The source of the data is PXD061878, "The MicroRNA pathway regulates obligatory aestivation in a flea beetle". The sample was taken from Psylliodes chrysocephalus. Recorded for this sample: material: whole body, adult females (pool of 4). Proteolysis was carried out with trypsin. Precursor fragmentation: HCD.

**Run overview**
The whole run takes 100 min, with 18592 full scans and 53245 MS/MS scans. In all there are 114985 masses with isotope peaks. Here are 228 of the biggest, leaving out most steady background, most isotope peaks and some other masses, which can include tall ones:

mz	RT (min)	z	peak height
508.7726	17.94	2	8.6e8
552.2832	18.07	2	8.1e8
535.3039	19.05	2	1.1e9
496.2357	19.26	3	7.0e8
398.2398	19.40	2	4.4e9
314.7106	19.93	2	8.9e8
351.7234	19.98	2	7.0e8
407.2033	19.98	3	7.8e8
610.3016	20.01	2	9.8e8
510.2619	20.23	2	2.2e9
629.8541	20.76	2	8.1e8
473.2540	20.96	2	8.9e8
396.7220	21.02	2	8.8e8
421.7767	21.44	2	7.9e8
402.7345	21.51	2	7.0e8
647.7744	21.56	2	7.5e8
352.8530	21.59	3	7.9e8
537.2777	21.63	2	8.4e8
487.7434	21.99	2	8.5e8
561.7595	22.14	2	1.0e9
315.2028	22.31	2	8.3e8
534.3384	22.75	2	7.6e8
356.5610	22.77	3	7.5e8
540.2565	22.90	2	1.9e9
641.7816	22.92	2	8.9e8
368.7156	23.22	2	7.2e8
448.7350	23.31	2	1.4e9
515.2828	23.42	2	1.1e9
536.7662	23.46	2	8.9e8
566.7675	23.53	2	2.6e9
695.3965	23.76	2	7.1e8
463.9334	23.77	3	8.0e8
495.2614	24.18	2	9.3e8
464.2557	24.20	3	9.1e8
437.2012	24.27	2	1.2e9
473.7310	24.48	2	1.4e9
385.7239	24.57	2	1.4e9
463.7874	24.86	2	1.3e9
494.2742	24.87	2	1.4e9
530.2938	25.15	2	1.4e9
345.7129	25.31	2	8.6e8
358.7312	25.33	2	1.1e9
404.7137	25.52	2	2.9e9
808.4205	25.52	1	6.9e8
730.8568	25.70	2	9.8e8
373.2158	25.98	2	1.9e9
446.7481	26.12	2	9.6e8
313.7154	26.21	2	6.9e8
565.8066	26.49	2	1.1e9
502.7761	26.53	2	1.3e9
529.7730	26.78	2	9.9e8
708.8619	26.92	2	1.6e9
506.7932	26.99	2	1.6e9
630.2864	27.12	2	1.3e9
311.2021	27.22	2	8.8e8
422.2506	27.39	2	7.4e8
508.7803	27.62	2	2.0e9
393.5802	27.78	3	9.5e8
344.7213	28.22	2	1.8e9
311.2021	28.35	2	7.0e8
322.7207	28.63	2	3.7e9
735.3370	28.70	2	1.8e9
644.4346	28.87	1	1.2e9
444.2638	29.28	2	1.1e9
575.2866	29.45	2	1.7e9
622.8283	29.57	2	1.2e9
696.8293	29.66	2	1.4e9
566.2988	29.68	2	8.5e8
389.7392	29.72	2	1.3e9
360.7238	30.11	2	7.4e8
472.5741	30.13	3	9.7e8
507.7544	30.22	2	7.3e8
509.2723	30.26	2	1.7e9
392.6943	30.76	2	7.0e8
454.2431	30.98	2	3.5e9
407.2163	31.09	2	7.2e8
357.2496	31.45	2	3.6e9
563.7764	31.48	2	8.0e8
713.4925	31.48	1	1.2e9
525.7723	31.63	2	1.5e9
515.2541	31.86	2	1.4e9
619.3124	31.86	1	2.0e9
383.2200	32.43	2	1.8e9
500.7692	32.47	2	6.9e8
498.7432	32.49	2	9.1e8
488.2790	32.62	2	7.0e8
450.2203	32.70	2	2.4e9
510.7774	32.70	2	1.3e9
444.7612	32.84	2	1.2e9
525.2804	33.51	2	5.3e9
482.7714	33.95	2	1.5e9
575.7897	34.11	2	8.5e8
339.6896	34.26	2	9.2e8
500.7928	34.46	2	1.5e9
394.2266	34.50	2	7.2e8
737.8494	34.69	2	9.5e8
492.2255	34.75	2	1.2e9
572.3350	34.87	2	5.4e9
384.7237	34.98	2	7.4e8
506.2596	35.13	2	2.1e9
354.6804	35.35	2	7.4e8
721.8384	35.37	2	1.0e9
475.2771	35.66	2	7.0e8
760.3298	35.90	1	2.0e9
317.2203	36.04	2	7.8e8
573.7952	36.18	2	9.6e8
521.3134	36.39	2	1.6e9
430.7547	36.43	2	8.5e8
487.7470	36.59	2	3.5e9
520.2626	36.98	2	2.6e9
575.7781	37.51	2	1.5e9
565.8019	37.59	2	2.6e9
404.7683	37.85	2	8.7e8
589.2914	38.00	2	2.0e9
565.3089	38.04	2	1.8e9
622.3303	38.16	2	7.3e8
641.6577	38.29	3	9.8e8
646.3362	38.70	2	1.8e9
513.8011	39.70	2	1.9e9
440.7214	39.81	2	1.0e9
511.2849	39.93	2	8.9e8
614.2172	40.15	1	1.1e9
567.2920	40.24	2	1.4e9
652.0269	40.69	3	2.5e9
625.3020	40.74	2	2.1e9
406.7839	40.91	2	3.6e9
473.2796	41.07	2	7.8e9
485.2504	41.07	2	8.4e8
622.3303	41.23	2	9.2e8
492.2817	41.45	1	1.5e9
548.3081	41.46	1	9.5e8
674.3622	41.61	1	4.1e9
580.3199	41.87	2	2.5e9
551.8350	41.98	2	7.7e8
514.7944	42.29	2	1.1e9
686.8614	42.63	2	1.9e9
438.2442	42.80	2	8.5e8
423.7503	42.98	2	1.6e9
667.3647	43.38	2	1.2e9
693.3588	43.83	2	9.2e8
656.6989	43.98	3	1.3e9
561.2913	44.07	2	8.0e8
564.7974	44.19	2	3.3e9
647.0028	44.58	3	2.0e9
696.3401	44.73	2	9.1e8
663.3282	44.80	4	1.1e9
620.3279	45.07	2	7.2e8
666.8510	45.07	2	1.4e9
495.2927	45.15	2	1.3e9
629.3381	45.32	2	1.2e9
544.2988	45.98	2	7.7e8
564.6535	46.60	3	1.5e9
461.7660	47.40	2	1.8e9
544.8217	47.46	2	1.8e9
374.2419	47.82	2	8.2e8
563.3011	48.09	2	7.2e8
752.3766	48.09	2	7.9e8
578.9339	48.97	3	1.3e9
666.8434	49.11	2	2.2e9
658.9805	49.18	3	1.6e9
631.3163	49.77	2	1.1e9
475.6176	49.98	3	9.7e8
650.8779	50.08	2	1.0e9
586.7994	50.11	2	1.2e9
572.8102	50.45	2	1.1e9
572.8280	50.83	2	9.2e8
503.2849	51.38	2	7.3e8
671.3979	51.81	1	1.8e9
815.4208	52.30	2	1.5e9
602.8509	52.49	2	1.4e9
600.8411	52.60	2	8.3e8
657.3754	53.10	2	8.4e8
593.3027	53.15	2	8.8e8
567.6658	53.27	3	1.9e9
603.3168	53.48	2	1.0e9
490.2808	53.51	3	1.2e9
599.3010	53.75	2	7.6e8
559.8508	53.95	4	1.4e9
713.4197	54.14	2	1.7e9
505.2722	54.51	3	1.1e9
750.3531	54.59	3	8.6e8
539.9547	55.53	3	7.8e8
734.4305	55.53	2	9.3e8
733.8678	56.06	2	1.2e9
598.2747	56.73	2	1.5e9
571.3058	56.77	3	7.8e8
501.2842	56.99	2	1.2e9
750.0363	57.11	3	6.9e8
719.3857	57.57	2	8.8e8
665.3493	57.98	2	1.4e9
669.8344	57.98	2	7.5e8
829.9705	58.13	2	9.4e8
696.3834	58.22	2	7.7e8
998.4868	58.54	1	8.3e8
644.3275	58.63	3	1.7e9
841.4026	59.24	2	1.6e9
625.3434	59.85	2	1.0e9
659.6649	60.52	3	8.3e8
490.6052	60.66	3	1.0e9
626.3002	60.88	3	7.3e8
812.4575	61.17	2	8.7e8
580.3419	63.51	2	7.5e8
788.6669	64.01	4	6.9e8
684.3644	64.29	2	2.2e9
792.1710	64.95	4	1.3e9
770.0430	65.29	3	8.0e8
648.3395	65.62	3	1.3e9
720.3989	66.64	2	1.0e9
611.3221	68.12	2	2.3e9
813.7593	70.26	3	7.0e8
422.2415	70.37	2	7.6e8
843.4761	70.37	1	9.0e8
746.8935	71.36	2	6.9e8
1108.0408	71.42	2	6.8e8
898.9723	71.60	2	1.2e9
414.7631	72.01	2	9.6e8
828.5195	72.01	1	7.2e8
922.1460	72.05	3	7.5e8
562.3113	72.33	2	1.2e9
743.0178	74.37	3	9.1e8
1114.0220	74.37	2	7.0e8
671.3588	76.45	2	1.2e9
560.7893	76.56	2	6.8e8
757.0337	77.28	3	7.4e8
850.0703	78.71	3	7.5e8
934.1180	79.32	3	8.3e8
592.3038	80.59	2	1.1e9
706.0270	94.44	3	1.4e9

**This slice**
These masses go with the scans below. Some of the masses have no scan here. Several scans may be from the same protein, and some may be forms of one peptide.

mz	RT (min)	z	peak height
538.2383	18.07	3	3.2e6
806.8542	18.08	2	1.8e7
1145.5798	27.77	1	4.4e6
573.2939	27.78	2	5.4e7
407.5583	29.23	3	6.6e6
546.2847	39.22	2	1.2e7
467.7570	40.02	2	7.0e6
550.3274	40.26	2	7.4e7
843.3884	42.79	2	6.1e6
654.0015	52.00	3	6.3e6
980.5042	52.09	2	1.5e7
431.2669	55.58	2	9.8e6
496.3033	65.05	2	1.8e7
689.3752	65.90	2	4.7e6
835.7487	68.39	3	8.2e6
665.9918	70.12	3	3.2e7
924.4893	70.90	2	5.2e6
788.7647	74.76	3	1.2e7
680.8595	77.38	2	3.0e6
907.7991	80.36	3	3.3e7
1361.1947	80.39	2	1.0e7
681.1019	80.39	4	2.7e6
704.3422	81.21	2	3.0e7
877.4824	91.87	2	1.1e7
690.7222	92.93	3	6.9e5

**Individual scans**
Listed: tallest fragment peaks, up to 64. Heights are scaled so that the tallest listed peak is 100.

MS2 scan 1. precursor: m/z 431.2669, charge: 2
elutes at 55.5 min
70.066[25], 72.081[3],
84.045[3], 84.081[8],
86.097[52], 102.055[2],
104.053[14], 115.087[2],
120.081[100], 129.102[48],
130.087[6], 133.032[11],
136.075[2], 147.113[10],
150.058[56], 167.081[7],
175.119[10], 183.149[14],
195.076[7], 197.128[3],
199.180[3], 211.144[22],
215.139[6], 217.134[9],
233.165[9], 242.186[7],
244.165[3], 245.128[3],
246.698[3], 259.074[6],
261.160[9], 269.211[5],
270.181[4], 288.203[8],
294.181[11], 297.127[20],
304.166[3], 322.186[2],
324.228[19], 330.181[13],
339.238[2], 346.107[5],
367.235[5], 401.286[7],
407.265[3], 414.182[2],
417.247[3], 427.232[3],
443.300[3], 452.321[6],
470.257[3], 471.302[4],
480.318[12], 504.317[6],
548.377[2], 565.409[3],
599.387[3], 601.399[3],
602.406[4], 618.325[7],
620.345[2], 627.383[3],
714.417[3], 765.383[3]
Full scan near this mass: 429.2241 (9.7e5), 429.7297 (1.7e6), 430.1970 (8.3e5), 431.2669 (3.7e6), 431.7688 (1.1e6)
Match: IKPILFM, strong
Source protein: Tr-type G domain-containing protein (PSYICH_LOCUS7220, A0A9P0CXX5)
Annotation:
  70.066 imm P
  84.081 imm K-NH3
  86.097 imm L/I
  104.053 imm M
  120.081 imm F
  150.058 y1
  183.149 int. PI-CO
  211.144 int. PI
  233.165 int. LF-CO
  242.186 b2
  261.160 int. LF
  297.127 y2
  324.228 int. PIL
  339.238 b3
  452.321 b4
  548.377 b5-NH3
  565.409 b5
  620.345 y5

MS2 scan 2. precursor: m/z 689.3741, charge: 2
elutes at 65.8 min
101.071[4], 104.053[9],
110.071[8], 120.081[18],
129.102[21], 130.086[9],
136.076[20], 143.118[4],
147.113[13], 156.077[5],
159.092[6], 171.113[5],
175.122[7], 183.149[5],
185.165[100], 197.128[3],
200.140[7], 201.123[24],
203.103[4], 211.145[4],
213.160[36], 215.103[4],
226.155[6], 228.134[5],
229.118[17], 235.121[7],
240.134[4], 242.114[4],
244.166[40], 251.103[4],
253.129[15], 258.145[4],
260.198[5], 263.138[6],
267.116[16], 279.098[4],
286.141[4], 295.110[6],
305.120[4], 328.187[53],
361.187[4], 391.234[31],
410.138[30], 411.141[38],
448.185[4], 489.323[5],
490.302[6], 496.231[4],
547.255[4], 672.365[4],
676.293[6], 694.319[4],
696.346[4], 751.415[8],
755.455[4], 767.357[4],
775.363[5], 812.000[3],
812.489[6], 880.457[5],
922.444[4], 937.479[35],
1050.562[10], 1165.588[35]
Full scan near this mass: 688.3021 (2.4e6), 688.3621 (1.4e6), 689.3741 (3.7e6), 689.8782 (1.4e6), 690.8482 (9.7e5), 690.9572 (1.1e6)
Match: LVDLGENFVFPK, very strong
Source protein: Cell surface glycoprotein 1 (PSYICH_LOCUS10863, A0A9P0D6J1)
Annotation:
  120.081 imm F
  129.102 y1-H2O
  130.086 y1-NH3
  143.118 int. LG-CO
  147.113 y1
  171.113 int. LG
  185.165 a2
  201.123 int. DL-CO
  213.160 b2
  215.103 int. VD
  226.155 y2-H2O
  229.118 int. DL
  244.166 y2
  286.141 int. DLG
  328.187 b3
  361.187 int. NFV
  391.234 y3
  448.185 int. GENF
  490.302 y4
  751.415 y6
  880.457 y7
  937.479 y8
  1050.562 y9
  1165.588 y10

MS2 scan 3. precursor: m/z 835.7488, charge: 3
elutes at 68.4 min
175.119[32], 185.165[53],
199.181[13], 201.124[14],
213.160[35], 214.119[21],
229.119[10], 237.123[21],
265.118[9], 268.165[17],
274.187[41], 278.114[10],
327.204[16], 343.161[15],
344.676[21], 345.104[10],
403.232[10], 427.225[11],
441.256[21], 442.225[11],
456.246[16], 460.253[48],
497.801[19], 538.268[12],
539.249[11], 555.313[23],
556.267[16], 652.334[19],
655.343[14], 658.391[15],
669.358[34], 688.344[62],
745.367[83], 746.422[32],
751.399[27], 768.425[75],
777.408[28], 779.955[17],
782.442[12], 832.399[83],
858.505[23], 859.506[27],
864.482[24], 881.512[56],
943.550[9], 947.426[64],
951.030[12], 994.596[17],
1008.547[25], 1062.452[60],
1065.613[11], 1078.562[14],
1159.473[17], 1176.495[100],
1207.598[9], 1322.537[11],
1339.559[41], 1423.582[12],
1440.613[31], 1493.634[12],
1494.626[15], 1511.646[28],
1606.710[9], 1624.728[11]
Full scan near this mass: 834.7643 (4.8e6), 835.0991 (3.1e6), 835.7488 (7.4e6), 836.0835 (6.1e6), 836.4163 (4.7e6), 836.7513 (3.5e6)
Match: IVENVNVIIATYNDDSGPMGEVR, very strong
Source protein: Tr-type G domain-containing protein (PSYICH_LOCUS7220, A0A9P0CXX5)
Annotation:
  175.119 y1
  185.165 a2
  201.124 int. VE-CO
  213.160 b2
  214.119 int. NV
  229.119 int. VE
  237.123 int. TY-CO
  265.118 int. TY
  274.187 y2
  278.114 int. YN
  327.204 int. NVI
  343.161 int. VEN
  344.676 y6 2+
  345.104 int. NDD
  403.232 y3
  456.246 b4
  460.253 y4
  555.313 b5
  652.334 b6-NH3
  669.358 b6
  688.344 y6
  745.367 y7
  751.399 b7-NH3
  768.425 b7
  832.399 y8
  864.482 b8-NH3
  881.512 b8
  947.426 y9
  994.596 b9
  1062.452 y10
  1159.473 y11-NH3
  1176.495 y11
  1322.537 y12-NH3
  1339.559 y12
  1423.582 y13-NH3
  1440.613 y13
  1493.634 y14-H2O
  1494.626 y14-NH3
  1511.646 y14
  1606.710 y15-H2O
  1624.728 y15

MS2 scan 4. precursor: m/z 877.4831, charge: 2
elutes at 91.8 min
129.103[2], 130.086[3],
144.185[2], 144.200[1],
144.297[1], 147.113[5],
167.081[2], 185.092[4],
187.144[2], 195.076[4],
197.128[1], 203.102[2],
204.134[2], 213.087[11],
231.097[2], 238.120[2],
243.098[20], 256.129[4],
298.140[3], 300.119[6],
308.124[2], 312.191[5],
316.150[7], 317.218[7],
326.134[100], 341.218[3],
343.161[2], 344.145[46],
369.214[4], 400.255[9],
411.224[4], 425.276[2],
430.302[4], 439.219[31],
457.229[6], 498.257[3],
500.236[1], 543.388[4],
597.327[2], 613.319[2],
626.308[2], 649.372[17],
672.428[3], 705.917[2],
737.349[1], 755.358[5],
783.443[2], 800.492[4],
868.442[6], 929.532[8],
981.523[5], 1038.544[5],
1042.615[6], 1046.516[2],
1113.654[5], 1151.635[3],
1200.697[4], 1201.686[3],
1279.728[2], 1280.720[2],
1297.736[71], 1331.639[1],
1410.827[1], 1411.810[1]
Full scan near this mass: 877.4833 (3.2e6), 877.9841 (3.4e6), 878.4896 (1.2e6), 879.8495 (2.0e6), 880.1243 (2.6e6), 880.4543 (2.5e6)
Match: [Acetyl]-AETLPSAIEQELLGIK, very strong
Source protein: Ubiquitin carboxyl-terminal hydrolase MINDY (PSYICH_LOCUS14939, A0A9P0DB88)
Annotation:
  129.103 y1-H2O
  130.086 y1-NH3
  147.113 y1
  167.081 int. PS-H2O
  185.092 int. PS
  203.102 int. ET-CO
  213.087 int. ET-H2O
  231.097 int. ET
  238.120 int. PSA-H2O
  243.098 b2
  256.129 int. PSA
  312.191 int. TLP
  316.150 a3
  317.218 y3
  326.134 b3-H2O
  344.145 b3
  369.214 int. LPSA
  430.302 y4
  439.219 b4-H2O
  457.229 b4
  498.257 int. PSAIE
  500.236 int. IEQE
  543.388 y5
  649.372 y12 2+
  672.428 y6
  705.917 y13 2+
  800.492 y7
  929.532 y8
  1042.615 y9
  1113.654 y10
  1279.728 y12-H2O
  1280.720 y12-NH3
  1297.736 y12
  1410.827 y13

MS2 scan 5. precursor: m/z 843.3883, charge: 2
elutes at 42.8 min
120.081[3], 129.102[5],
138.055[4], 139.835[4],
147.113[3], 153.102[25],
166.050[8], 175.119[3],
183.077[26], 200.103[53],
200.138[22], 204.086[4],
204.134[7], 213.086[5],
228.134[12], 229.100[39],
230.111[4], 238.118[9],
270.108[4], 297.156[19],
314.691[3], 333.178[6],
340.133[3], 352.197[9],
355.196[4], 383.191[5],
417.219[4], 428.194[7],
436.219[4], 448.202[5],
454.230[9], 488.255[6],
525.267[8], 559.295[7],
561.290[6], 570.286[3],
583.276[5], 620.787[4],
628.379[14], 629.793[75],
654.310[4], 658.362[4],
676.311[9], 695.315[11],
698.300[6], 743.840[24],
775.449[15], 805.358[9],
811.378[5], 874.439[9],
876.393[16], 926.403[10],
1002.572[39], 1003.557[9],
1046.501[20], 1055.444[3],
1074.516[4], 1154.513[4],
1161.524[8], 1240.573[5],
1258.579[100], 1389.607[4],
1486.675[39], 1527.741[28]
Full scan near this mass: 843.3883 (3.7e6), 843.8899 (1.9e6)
Match: AQPMPDGLAEDIDEGK, very strong
Source protein: Tr-type G domain-containing protein (PSYICH_LOCUS7220, A0A9P0CXX5)
Annotation:
  129.102 y1-H2O
  147.113 y1
  183.077 b2-NH3
  200.103 b2
  204.134 y2
  213.086 int. PD
  229.100 int. PM
  270.108 int. PDG
  297.156 b3
  333.178 y3
  383.191 int. PDGL
  428.194 b4
  448.202 y4
  454.230 int. PDGLA
  561.290 y5
  583.276 int. PDGLAE
  620.787 y12-H2O 2+
  629.793 y12 2+
  676.311 y6
  695.315 y13 2+
  743.840 y14 2+
  805.358 y7
  876.393 y8
  1046.501 y10
  1161.524 y11
  1240.573 y12-H2O
  1258.579 y12
  1486.675 y14

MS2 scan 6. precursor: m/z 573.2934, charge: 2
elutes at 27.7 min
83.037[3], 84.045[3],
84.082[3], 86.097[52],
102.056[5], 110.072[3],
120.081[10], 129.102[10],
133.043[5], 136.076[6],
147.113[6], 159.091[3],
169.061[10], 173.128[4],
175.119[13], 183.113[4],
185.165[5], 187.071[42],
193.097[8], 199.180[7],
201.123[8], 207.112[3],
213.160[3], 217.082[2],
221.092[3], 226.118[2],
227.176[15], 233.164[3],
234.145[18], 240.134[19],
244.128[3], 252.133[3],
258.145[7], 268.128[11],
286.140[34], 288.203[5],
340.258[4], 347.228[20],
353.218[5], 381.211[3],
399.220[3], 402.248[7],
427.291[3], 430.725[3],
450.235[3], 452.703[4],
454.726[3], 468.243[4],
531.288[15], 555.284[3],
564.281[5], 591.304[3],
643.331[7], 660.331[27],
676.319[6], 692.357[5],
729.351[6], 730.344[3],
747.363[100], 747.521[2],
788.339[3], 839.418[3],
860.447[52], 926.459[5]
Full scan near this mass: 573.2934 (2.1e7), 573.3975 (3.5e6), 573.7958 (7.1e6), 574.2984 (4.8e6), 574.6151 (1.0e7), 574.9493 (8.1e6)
Match: EGVLSEENLR, very strong
Source protein: Tr-type G domain-containing protein (PSYICH_LOCUS7220, A0A9P0CXX5)
Annotation:
  84.045 imm E-H2O
  86.097 imm L/I
  102.056 a1
  169.061 b2-H2O
  173.128 int. LS-CO
  175.119 y1
  183.113 int. LS-H2O
  185.165 int. VL-CO
  187.071 b2
  201.123 int. LS
  213.160 int. VL
  217.082 int. SE
  258.145 a3
  268.128 b3-H2O
  286.140 b3
  288.203 y2
  381.211 b4-H2O
  399.220 b4
  402.248 y3
  430.725 y7 2+
  468.243 b5-H2O
  531.288 y4
  660.331 y5
  729.351 y6-H2O
  747.363 y6
  860.447 y7

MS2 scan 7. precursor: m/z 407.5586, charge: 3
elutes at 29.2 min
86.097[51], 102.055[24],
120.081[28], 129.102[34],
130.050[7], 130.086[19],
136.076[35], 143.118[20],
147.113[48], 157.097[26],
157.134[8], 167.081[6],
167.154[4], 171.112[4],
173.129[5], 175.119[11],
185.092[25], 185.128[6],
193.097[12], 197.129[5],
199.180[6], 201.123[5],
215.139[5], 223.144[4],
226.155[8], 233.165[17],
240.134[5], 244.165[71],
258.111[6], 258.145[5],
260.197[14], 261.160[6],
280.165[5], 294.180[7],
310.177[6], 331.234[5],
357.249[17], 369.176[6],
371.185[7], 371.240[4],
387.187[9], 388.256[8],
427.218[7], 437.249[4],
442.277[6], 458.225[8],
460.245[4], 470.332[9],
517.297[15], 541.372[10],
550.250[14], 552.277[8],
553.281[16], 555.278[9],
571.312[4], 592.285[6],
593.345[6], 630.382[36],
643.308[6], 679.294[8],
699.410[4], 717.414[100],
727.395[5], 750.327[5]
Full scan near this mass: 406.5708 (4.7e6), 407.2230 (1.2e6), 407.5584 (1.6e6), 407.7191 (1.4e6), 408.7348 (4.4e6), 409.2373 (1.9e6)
Match: KEEYEALLPK with an M+1 precursor, very strong
Source protein: Tr-type G domain-containing protein (PSYICH_LOCUS7220, A0A9P0CXX5)
Annotation:
  86.097 imm L/I
  102.055 imm E
  129.102 y1-H2O
  130.086 y1-NH3
  136.076 imm Y
  147.113 y1
  185.092 b3-H2O 2+
  226.155 y2-H2O
  240.134 b2-H2O
  244.165 y2
  258.145 b2
  357.249 y3
  369.176 b3-H2O
  387.187 b3
  470.332 y4
  541.372 y5
  550.250 b4
  679.294 b5
  750.327 b6

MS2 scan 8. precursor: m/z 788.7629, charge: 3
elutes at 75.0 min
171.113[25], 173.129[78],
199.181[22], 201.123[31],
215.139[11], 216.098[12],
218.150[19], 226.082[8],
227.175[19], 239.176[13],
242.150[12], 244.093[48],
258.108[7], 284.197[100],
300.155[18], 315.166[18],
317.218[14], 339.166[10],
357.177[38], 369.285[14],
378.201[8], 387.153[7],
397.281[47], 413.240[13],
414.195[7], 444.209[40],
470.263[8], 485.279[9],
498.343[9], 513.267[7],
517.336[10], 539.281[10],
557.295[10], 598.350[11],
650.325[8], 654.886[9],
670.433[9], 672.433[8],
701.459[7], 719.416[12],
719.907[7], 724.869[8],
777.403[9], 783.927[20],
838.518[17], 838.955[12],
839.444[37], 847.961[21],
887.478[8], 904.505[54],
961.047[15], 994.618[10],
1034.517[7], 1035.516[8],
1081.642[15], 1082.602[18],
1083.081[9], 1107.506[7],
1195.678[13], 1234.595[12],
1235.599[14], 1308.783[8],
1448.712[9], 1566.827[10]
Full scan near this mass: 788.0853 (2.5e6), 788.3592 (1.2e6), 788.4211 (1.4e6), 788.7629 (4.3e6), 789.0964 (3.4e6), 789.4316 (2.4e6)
Match: TVNEILQEELNSGVHALSIVAK, very strong
Source protein: BolA-like protein DDB_G0274169 (PSYICH_LOCUS11464, A0A9P0CZ33)
Annotation:
  171.113 int. VA
  173.129 a2
  199.181 int. IL-CO
  201.123 b2
  216.098 int. NE-CO
  218.150 y2
  226.082 int. NE-H2O
  227.175 int. IL
  242.150 int. LQ
  244.093 int. NE
  258.108 int. QE
  284.197 int. IVA
  315.166 b3
  317.218 y3
  339.166 int. NEI-H2O
  357.177 int. NEI
  387.153 int. QEE
  444.209 b4
  470.263 int. NEIL
  517.336 y5
  539.281 b5-H2O
  557.295 b5
  598.350 y12 2+
  654.886 y13 2+
  701.459 y7
  719.416 y14 2+
  783.927 y15 2+
  838.518 y8
  838.955 y16-H2O 2+
  839.444 y16-NH3 2+
  847.961 y16 2+
  904.505 y17 2+
  961.047 y18 2+
  994.618 y10
  1081.642 y11
  1082.602 y20 2+
  1195.678 y12
  1308.783 y13
  1566.827 y15

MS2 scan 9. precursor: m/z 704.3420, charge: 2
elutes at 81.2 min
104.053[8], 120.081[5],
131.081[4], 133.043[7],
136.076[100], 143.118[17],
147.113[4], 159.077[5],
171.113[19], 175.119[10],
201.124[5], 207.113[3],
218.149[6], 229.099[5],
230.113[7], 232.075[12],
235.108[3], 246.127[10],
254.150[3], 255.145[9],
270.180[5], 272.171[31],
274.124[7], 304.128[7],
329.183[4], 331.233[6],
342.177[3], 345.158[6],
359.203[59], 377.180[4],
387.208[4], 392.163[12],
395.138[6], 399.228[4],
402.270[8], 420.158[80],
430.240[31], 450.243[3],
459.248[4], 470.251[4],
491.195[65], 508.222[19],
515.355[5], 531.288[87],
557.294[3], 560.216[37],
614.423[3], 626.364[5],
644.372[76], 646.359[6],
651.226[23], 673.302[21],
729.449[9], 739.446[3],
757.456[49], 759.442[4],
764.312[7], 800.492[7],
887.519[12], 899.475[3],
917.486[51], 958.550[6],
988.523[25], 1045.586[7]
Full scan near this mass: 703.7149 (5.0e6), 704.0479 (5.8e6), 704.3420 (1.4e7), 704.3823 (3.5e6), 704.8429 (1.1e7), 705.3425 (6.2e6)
Match: C[Pyro-carbamidomethyl]LYAC[Carbamidomethyl]LLTASPR, moderate
Source protein: Tr-type G domain-containing protein (PSYICH_LOCUS7220, A0A9P0CXX5), if the peptide is right
Annotation:
  131.081 int. AS-CO
  133.043 imm C(cam)
  136.076 imm Y
  159.077 int. AS
  175.119 y1
  207.113 int. YA-CO
  229.099 a2
  232.075 int. AC[Carbamidomethyl]
  235.108 int. YA
  246.127 int. C[Carbamidomethyl]L-CO
  255.145 y2-NH3
  272.171 y2
  274.124 int. C[Carbamidomethyl]L
  342.177 y3-NH3
  345.158 int. AC[Carbamidomethyl]L
  359.203 y3
  387.208 int. C[Carbamidomethyl]LL
  392.163 a3
  395.138 int. YAC[Carbamidomethyl]
  420.158 b3
  430.240 y4
  450.243 y8-H2O 2+
  459.248 y8 2+
  491.195 b4
  508.222 int. LYAC[Carbamidomethyl]
  531.288 y5
  626.364 y6-H2O
  644.372 y6
  651.226 b5
  739.446 y7-H2O
  757.456 y7
  764.312 b6
  899.475 y8-H2O
  917.486 y8
  988.523 y9

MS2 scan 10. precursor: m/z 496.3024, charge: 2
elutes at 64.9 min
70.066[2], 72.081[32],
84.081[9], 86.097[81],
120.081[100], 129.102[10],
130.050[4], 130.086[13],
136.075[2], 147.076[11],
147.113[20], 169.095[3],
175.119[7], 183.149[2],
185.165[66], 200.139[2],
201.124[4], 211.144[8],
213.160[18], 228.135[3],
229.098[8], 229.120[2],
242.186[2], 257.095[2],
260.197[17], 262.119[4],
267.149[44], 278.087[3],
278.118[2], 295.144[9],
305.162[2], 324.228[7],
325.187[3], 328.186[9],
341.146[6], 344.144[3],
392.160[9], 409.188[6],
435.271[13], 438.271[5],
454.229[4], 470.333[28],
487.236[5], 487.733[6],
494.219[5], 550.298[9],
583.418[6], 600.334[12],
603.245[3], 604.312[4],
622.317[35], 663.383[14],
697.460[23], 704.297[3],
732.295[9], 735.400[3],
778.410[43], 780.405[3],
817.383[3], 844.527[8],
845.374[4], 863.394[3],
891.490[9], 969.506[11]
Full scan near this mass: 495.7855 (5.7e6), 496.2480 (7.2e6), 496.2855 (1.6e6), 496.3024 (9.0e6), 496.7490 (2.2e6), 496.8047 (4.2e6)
Match: FFNLPLIK, very strong
Source protein: BolA-like protein DDB_G0274169 (PSYICH_LOCUS11464, A0A9P0CZ33)
Annotation:
  70.066 imm P
  84.081 imm K-NH3
  86.097 imm L/I
  120.081 imm F
  129.102 y1-H2O
  130.086 y1-NH3
  147.113 y1
  183.149 int. LP-CO
  200.139 int. NL-CO
  211.144 int. LP
  228.135 int. NL
  242.186 y2-H2O
  260.197 y2
  262.119 int. FN
  267.149 a2
  295.144 b2
  324.228 int. LPL
  325.187 int. NLP
  392.160 b3-NH3
  409.188 b3
  438.271 int. NLPL
  470.333 y4
  583.418 y5
  697.460 y6
  844.527 y7
Probable second peptide in the scan: VLDLDLFR (2+), giving y1 175.119, b2 213.160, b3 328.186, y3 435.271, y4 550.298, y5 663.383, y6 778.410, y7 891.490

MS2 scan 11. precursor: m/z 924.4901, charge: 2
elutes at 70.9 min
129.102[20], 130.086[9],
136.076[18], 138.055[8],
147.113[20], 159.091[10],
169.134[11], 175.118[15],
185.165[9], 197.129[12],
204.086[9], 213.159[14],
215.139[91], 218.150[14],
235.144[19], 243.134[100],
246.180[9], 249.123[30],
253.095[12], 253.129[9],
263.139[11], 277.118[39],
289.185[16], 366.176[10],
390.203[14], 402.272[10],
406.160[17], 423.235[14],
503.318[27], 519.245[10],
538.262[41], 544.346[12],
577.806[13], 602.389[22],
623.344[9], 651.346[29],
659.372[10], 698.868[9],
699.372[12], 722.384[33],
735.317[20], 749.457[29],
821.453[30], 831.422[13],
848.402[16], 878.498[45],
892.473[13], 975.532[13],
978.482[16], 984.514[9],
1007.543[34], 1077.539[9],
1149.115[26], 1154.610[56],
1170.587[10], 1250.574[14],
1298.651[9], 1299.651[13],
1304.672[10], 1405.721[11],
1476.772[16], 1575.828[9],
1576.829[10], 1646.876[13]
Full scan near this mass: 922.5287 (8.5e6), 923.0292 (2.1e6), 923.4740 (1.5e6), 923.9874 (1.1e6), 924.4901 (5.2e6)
Match: VLVTALC[Carbamidomethyl]EILGQC[Carbamidomethyl]NTR with an M+1 precursor, moderate
Source protein: Ubiquitin carboxyl-terminal hydrolase MINDY (PSYICH_LOCUS14939, A0A9P0DB88), if the peptide is right
Annotation:
  175.118 y1
  185.165 a2
  213.159 b2
  735.317 y6
  848.402 y7

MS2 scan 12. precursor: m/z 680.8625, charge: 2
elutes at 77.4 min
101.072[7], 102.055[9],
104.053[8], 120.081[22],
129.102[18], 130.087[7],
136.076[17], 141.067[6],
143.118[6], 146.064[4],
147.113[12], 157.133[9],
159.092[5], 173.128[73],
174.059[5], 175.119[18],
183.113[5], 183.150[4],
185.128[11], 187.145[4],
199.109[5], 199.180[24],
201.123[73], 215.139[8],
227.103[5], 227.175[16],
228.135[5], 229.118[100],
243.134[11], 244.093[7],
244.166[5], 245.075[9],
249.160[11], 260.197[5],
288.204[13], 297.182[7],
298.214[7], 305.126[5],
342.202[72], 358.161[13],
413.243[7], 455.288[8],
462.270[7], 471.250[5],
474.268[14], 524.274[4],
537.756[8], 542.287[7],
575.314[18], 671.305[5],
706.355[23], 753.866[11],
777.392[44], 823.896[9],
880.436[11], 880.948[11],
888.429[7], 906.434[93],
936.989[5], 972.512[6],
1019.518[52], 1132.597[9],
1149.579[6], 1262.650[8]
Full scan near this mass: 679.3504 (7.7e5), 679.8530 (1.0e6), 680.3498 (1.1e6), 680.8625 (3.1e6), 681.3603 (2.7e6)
Match: DLLIEAMTGELR, very strong
Source protein: Fibronectin type-III domain-containing protein (PSYICH_LOCUS6868, A0A9P0CX89)
Annotation:
  102.055 imm E
  104.053 imm M
  175.119 y1
  199.180 int. LL-CO
  201.123 a2
  215.139 int. IE-CO
  227.175 int. LL
  229.118 b2
  243.134 int. IE
  288.204 y2
  342.202 b3
  455.288 b4
  474.268 y4
  575.314 y5
  706.355 y6
  777.392 y7
  888.429 y8-H2O
  906.434 y8
  1019.518 y9
  1132.597 y10

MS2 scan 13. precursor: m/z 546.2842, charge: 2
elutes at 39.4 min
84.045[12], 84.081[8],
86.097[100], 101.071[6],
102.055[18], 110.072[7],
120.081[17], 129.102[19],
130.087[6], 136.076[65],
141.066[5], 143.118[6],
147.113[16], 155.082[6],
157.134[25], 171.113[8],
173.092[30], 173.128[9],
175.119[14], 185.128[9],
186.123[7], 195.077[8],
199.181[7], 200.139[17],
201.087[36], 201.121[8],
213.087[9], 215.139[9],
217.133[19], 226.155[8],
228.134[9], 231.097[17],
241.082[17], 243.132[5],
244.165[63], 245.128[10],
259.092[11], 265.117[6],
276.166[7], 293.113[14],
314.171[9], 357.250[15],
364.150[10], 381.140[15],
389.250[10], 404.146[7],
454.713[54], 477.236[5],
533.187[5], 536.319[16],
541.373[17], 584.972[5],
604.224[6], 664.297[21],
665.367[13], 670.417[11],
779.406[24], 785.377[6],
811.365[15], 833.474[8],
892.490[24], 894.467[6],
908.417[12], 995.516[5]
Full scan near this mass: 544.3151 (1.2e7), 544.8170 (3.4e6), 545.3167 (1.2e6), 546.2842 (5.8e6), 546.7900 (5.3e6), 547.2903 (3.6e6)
Match: EEYEALLPK, very strong
Source protein: Tr-type G domain-containing protein (PSYICH_LOCUS7220, A0A9P0CXX5)
Annotation:
  84.045 imm E-H2O
  84.081 imm K-NH3
  86.097 imm L/I
  102.055 a1
  129.102 y1-H2O
  130.087 y1-NH3
  136.076 imm Y
  147.113 y1
  226.155 y2-H2O
  231.097 a2
  241.082 b2-H2O
  244.165 y2
  259.092 b2
  357.250 y3
  364.150 int. YEA
  404.146 b3-H2O
  477.236 int. YEAL
  533.187 b4-H2O
  541.373 y5
  604.224 b5-H2O
  670.417 y6
  833.474 y7
Probable second peptide in the scan: AELNEFLTR (2+), giving y1 175.119, b2 201.087, y2 276.166, b3 314.171, y3 389.250, y4 536.319, y6 779.406, y7 892.490

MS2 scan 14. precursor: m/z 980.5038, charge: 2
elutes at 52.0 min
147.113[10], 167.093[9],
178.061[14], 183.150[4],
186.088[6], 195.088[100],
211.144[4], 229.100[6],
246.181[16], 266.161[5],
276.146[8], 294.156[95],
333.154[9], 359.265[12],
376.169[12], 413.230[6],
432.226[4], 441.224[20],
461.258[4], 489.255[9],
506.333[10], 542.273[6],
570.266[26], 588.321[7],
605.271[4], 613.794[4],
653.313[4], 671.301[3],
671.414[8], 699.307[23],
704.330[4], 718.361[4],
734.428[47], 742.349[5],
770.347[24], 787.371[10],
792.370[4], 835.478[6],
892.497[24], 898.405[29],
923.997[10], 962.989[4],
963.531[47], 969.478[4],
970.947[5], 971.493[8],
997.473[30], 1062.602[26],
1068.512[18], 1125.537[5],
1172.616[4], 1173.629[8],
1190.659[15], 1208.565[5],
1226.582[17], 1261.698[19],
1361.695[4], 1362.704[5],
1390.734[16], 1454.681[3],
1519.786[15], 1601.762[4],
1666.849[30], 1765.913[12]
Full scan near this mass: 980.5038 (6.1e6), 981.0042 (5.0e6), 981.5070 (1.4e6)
Match: GHVFEEAQVAGTPMFIVK, very strong
Source protein: Tr-type G domain-containing protein (PSYICH_LOCUS7220, A0A9P0CXX5)
Annotation:
  147.113 y1
  167.093 a2
  195.088 b2
  229.100 int. PM
  246.181 y2
  266.161 a3
  276.146 b3-H2O
  294.156 b3
  359.265 y3
  376.169 int. PMF
  413.230 a4
  441.224 b4
  489.255 int. PMFI
  506.333 y4
  542.273 a5
  570.266 b5
  588.321 int. PMFIV
  613.794 b12 2+
  653.313 b13-H2O 2+
  699.307 b6
  734.428 y6
  742.349 a7
  770.347 b7
  792.370 b15-H2O 2+
  835.478 y7
  892.497 y8
  898.405 b8
  963.531 y9
  969.478 a9
  971.493 p-H2O 2+
  997.473 b9
  1062.602 y10
  1068.512 b10
  1125.537 b11
  1173.629 y11-NH3
  1190.659 y11
  1208.565 b12-H2O
  1226.582 b12
  1261.698 y12
  1390.734 y13
  1454.681 b14
  1519.786 y14
  1666.849 y15
  1765.913 y16

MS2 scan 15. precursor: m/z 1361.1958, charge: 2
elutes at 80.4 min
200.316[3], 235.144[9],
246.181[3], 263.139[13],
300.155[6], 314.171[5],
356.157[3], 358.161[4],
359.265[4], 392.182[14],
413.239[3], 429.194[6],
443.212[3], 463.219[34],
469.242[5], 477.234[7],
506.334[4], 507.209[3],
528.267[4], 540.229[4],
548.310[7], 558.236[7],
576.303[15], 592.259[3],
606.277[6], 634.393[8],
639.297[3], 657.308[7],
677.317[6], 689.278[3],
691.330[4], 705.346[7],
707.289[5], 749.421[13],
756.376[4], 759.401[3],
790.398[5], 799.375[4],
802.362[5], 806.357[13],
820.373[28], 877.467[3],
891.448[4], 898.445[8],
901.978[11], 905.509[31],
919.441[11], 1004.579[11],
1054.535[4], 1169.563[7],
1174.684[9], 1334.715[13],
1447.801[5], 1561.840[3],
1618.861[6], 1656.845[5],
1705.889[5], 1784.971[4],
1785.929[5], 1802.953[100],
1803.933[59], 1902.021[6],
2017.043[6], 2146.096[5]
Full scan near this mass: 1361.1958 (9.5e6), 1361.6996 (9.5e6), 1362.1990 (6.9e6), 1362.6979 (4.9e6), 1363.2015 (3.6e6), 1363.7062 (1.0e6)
Match: YVEAIEDVPSGNIC[Carbamidomethyl]GLVGVDQFLVK, very strong
Source protein: Tr-type G domain-containing protein (PSYICH_LOCUS7220, A0A9P0CXX5)
Annotation:
  235.144 a2
  246.181 y2
  263.139 b2
  300.155 int. VEA
  314.171 int. EAI
  356.157 int. PSGN
  358.161 int. IED
  359.265 y3
  392.182 b3
  413.239 int. VEAI
  443.212 int. EAIE
  463.219 b4
  469.242 int. PSGNI
  506.334 y4
  548.310 a5
  576.303 b5
  634.393 y5
  705.346 b6
  749.421 y6
  802.362 b7-H2O
  820.373 b7
  891.448 a8
  901.978 y17 2+
  905.509 y8
  919.441 b8
  1004.579 y9
  1174.684 y11
  1334.715 y12
  1447.801 y13
  1561.840 y14
  1618.861 y15
  1705.889 y16
  1785.929 y17-NH3
  1802.953 y17
  1902.021 y18
  2017.043 y19
  2146.096 y20

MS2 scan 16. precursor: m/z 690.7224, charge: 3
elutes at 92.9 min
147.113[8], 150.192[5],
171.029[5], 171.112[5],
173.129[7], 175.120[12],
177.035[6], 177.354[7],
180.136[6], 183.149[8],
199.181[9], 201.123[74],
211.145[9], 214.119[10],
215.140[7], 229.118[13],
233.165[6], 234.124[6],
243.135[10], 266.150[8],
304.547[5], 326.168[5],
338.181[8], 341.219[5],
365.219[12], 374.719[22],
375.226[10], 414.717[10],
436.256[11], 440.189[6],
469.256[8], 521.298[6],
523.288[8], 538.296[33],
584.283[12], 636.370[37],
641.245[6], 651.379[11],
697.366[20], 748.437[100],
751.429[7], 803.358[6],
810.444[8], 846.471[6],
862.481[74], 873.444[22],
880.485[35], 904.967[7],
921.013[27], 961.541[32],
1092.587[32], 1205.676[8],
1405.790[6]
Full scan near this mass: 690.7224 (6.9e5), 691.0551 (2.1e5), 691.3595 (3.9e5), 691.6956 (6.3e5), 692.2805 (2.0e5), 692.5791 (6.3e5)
Match: DLPPAVASILMVNPLTVYR with an M+1 precursor, very strong
Source protein: Enoyl-[acyl-carrier-protein] reductase, mitochondrial (PSYICH_LOCUS5898, A0A9P0CUU6)
Annotation:
  171.112 int. AV
  175.120 y1
  183.149 int. LP-CO
  201.123 a2
  211.145 int. LP
  214.119 int. VN
  215.140 int. LT
  229.118 b2
  266.150 int. PPA
  326.168 b3
  338.181 y2
  365.219 int. PPAV
  374.719 y6 2+
  436.256 int. PPAVA
  523.288 int. PPAVAS
  538.296 y4
  651.379 y5
  748.437 y6
  846.471 b9-H2O
  862.481 y7
  921.013 y17 2+
  961.541 y8
  1092.587 y9
  1205.676 y10
  1405.790 y12

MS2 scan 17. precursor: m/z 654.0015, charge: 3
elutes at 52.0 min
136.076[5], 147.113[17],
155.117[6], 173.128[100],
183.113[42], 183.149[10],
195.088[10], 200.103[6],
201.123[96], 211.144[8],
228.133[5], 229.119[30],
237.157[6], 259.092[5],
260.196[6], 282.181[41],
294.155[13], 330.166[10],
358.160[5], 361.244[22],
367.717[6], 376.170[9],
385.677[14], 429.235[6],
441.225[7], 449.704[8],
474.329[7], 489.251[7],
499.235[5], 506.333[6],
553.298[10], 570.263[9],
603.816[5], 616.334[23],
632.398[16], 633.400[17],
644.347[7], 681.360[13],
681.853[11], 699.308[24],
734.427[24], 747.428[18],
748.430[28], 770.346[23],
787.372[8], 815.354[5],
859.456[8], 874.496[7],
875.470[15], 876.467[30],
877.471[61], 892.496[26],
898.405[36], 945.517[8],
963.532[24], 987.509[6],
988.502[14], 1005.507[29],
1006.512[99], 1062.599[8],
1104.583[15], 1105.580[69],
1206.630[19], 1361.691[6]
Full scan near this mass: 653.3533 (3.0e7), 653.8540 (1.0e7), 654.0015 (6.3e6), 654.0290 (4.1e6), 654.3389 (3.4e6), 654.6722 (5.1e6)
The same neutral mass as scan 14, in a different charge state and at about the same time. The peaks in common include scan 14's b7, b8, y1, y4, y6, y8, y9 and y10.
Match: GHVFEEAQVAGTPMFIVK, strong
Source protein: Tr-type G domain-containing protein (PSYICH_LOCUS7220, A0A9P0CXX5)
Annotation:
  147.113 y1
  195.088 b2
  228.133 int. VAG
  294.155 b3
  367.717 y6 2+
  376.170 int. PMF
  385.677 b7 2+
  441.225 b4
  449.704 b8 2+
  489.251 int. PMFI
  499.235 b9 2+
  506.333 y4
  570.263 b5
  699.308 b6
  734.427 y6
  770.346 b7
  875.470 y8-NH3
  892.496 y8
  898.405 b8
  945.517 y9-H2O
  963.532 y9
  1062.599 y10
Probable second peptide in the scan: VTVEEDGTITIK (2+), giving b2 201.123, y2 260.196, y3 361.244, b4 429.235, y4 474.329, y6 632.398, y7 747.428, y8 876.467, y9 1005.507, y10 1104.583

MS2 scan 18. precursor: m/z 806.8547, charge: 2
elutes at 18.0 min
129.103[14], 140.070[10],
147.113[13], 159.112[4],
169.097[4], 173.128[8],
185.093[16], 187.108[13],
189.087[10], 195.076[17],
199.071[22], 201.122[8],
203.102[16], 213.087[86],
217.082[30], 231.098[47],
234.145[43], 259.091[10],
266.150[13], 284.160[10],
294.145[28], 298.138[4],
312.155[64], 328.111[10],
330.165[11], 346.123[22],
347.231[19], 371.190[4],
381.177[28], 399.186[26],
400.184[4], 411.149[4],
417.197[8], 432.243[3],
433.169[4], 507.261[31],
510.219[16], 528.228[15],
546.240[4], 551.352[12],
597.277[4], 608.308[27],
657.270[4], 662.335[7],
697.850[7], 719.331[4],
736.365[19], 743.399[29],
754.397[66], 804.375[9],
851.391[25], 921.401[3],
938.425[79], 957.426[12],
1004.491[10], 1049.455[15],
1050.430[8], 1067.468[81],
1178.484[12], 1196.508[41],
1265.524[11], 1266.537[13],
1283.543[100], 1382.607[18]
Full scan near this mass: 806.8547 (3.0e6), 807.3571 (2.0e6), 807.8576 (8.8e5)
Match: ETVSEESDQTC[Carbamidomethyl]LSK, very strong
Source protein: Tr-type G domain-containing protein (PSYICH_LOCUS7220, A0A9P0CXX5)
Annotation:
  129.103 y1-H2O
  147.113 y1
  159.112 int. VS-CO
  169.097 int. VS-H2O
  173.128 int. TV-CO
  187.108 int. VS
  189.087 int. SE-CO
  199.071 int. SE-H2O
  201.122 int. TV
  203.102 a2
  213.087 b2-H2O
  217.082 int. SE
  231.098 b2
  234.145 y2
  259.091 int. EE
  312.155 b3-H2O
  328.111 int. SEE-H2O
  330.165 b3
  346.123 int. SEE
  347.231 y3
  399.186 b4-H2O
  417.197 b4
  507.261 y4
  528.228 b5-H2O
  546.240 b5
  608.308 y5
  657.270 b6-H2O
  736.365 y6
  851.391 y7
  921.401 y8-NH3
  938.425 y8
  1049.455 y9-H2O
  1067.468 y9
  1196.508 y10
  1265.524 y11-H2O
  1266.537 y11-H2O isotope
  1283.543 y11
  1382.607 y12

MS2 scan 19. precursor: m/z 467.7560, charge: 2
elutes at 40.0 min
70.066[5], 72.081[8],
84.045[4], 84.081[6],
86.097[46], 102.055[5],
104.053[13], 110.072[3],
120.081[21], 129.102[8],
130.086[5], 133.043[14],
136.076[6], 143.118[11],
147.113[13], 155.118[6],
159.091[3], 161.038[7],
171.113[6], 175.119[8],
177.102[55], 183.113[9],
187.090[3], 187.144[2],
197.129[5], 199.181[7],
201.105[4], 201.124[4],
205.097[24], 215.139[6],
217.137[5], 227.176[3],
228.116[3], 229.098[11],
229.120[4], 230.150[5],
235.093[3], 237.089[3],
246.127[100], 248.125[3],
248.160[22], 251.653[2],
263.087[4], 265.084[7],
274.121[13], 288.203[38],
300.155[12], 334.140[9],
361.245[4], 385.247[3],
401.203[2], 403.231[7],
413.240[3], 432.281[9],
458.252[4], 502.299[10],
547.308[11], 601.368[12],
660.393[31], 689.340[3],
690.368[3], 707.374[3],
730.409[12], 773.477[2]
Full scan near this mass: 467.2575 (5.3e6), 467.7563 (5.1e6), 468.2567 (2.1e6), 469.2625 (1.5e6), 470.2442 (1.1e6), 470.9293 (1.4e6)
Match: GFEVVDIR, strong
Source protein: Fibronectin type-III domain-containing protein (PSYICH_LOCUS6868, A0A9P0CX89)
Annotation:
  72.081 imm V
  84.045 imm E-H2O
  86.097 imm L/I
  102.055 imm E
  120.081 imm F
  175.119 y1
  177.102 a2
  205.097 b2
  251.653 y4 2+
  288.203 y2
  334.140 b3
  403.231 y3
  502.299 y4
  601.368 y5
  730.409 y6
Probable second peptide in the scan: C[Carbamidomethyl]ILDAITK (2+), giving y1 147.113, y2 248.160, b2 274.121, y3 361.245, y4 432.281, y5 547.308, y6 660.393, y7 773.477

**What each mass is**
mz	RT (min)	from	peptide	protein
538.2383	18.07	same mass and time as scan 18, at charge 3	ETVSEESDQTC[Carbamidomethyl]LSK	Tr-type G domain-containing protein (A0A9P0CXX5)
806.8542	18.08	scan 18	ETVSEESDQTC[Carbamidomethyl]LSK	Tr-type G domain-containing protein (A0A9P0CXX5)
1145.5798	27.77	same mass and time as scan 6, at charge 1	EGVLSEENLR	Tr-type G domain-containing protein (A0A9P0CXX5)
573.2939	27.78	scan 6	EGVLSEENLR	Tr-type G domain-containing protein (A0A9P0CXX5)
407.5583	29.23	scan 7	KEEYEALLPK with an M+1 precursor	Tr-type G domain-containing protein (A0A9P0CXX5)
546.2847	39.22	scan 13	EEYEALLPK	Tr-type G domain-containing protein (A0A9P0CXX5)
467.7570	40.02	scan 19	GFEVVDIR	Fibronectin type-III domain-containing protein (A0A9P0CX89)
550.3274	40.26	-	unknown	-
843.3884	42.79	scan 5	AQPMPDGLAEDIDEGK	Tr-type G domain-containing protein (A0A9P0CXX5)
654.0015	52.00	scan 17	GHVFEEAQVAGTPMFIVK	Tr-type G domain-containing protein (A0A9P0CXX5)
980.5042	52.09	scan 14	GHVFEEAQVAGTPMFIVK	Tr-type G domain-containing protein (A0A9P0CXX5)
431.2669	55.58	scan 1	IKPILFM	Tr-type G domain-containing protein (A0A9P0CXX5)
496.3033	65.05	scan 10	FFNLPLIK	BolA-like protein DDB_G0274169 (A0A9P0CZ33)
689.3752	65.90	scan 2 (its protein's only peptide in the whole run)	LVDLGENFVFPK	Cell surface glycoprotein 1 (A0A9P0D6J1) (rests on one peptide)
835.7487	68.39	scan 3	IVENVNVIIATYNDDSGPMGEVR	Tr-type G domain-containing protein (A0A9P0CXX5)
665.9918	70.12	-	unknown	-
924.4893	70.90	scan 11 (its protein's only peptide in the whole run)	VLVTALC[Carbamidomethyl]EILGQC[Carbamidomethyl]NTR with an M+1 precursor (uncertain)	Ubiquitin carboxyl-terminal hydrolase MINDY (A0A9P0DB88), if the peptide is right (rests on one peptide)
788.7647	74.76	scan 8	TVNEILQEELNSGVHALSIVAK	BolA-like protein DDB_G0274169 (A0A9P0CZ33)
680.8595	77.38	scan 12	DLLIEAMTGELR	Fibronectin type-III domain-containing protein (A0A9P0CX89)
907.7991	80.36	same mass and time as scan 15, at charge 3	YVEAIEDVPSGNIC[Carbamidomethyl]GLVGVDQFLVK	Tr-type G domain-containing protein (A0A9P0CXX5)
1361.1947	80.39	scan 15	YVEAIEDVPSGNIC[Carbamidomethyl]GLVGVDQFLVK	Tr-type G domain-containing protein (A0A9P0CXX5)
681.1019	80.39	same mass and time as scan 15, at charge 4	YVEAIEDVPSGNIC[Carbamidomethyl]GLVGVDQFLVK	Tr-type G domain-containing protein (A0A9P0CXX5)
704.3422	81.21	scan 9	C[Pyro-carbamidomethyl]LYAC[Carbamidomethyl]LLTASPR (uncertain)	Tr-type G domain-containing protein (A0A9P0CXX5), if the peptide is right
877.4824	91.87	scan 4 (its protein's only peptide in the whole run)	[Acetyl]-AETLPSAIEQELLGIK	Ubiquitin carboxyl-terminal hydrolase MINDY (A0A9P0DB88) (rests on one peptide)
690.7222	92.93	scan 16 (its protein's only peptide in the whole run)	DLPPAVASILMVNPLTVYR with an M+1 precursor	Enoyl-[acyl-carrier-protein] reductase, mitochondrial (A0A9P0CUU6) (rests on one peptide)

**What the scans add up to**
- Scans 1, 3, 5, 6, 7, 13, 14, 15, 17 and 18: 9 peptides of Tr-type G domain-containing protein (PSYICH_LOCUS7220, A0A9P0CXX5). These scans cover residues 155-161, 185-207, 295-304, 443-467, 567-580, 592-607, 675-684 and 754-771 of its 844 residues. Scan 9 may belong here too.
- Scans 8 and 10: 2 peptides of BolA-like protein DDB_G0274169 (PSYICH_LOCUS11464, A0A9P0CZ33). These scans cover residues 56-63 and 67-88 of its 112 residues.
- Scans 12 and 19: 2 peptides of Fibronectin type-III domain-containing protein (PSYICH_LOCUS6868, A0A9P0CX89). These scans cover residues 2730-2741 and 2816-2823 of its 2901 residues.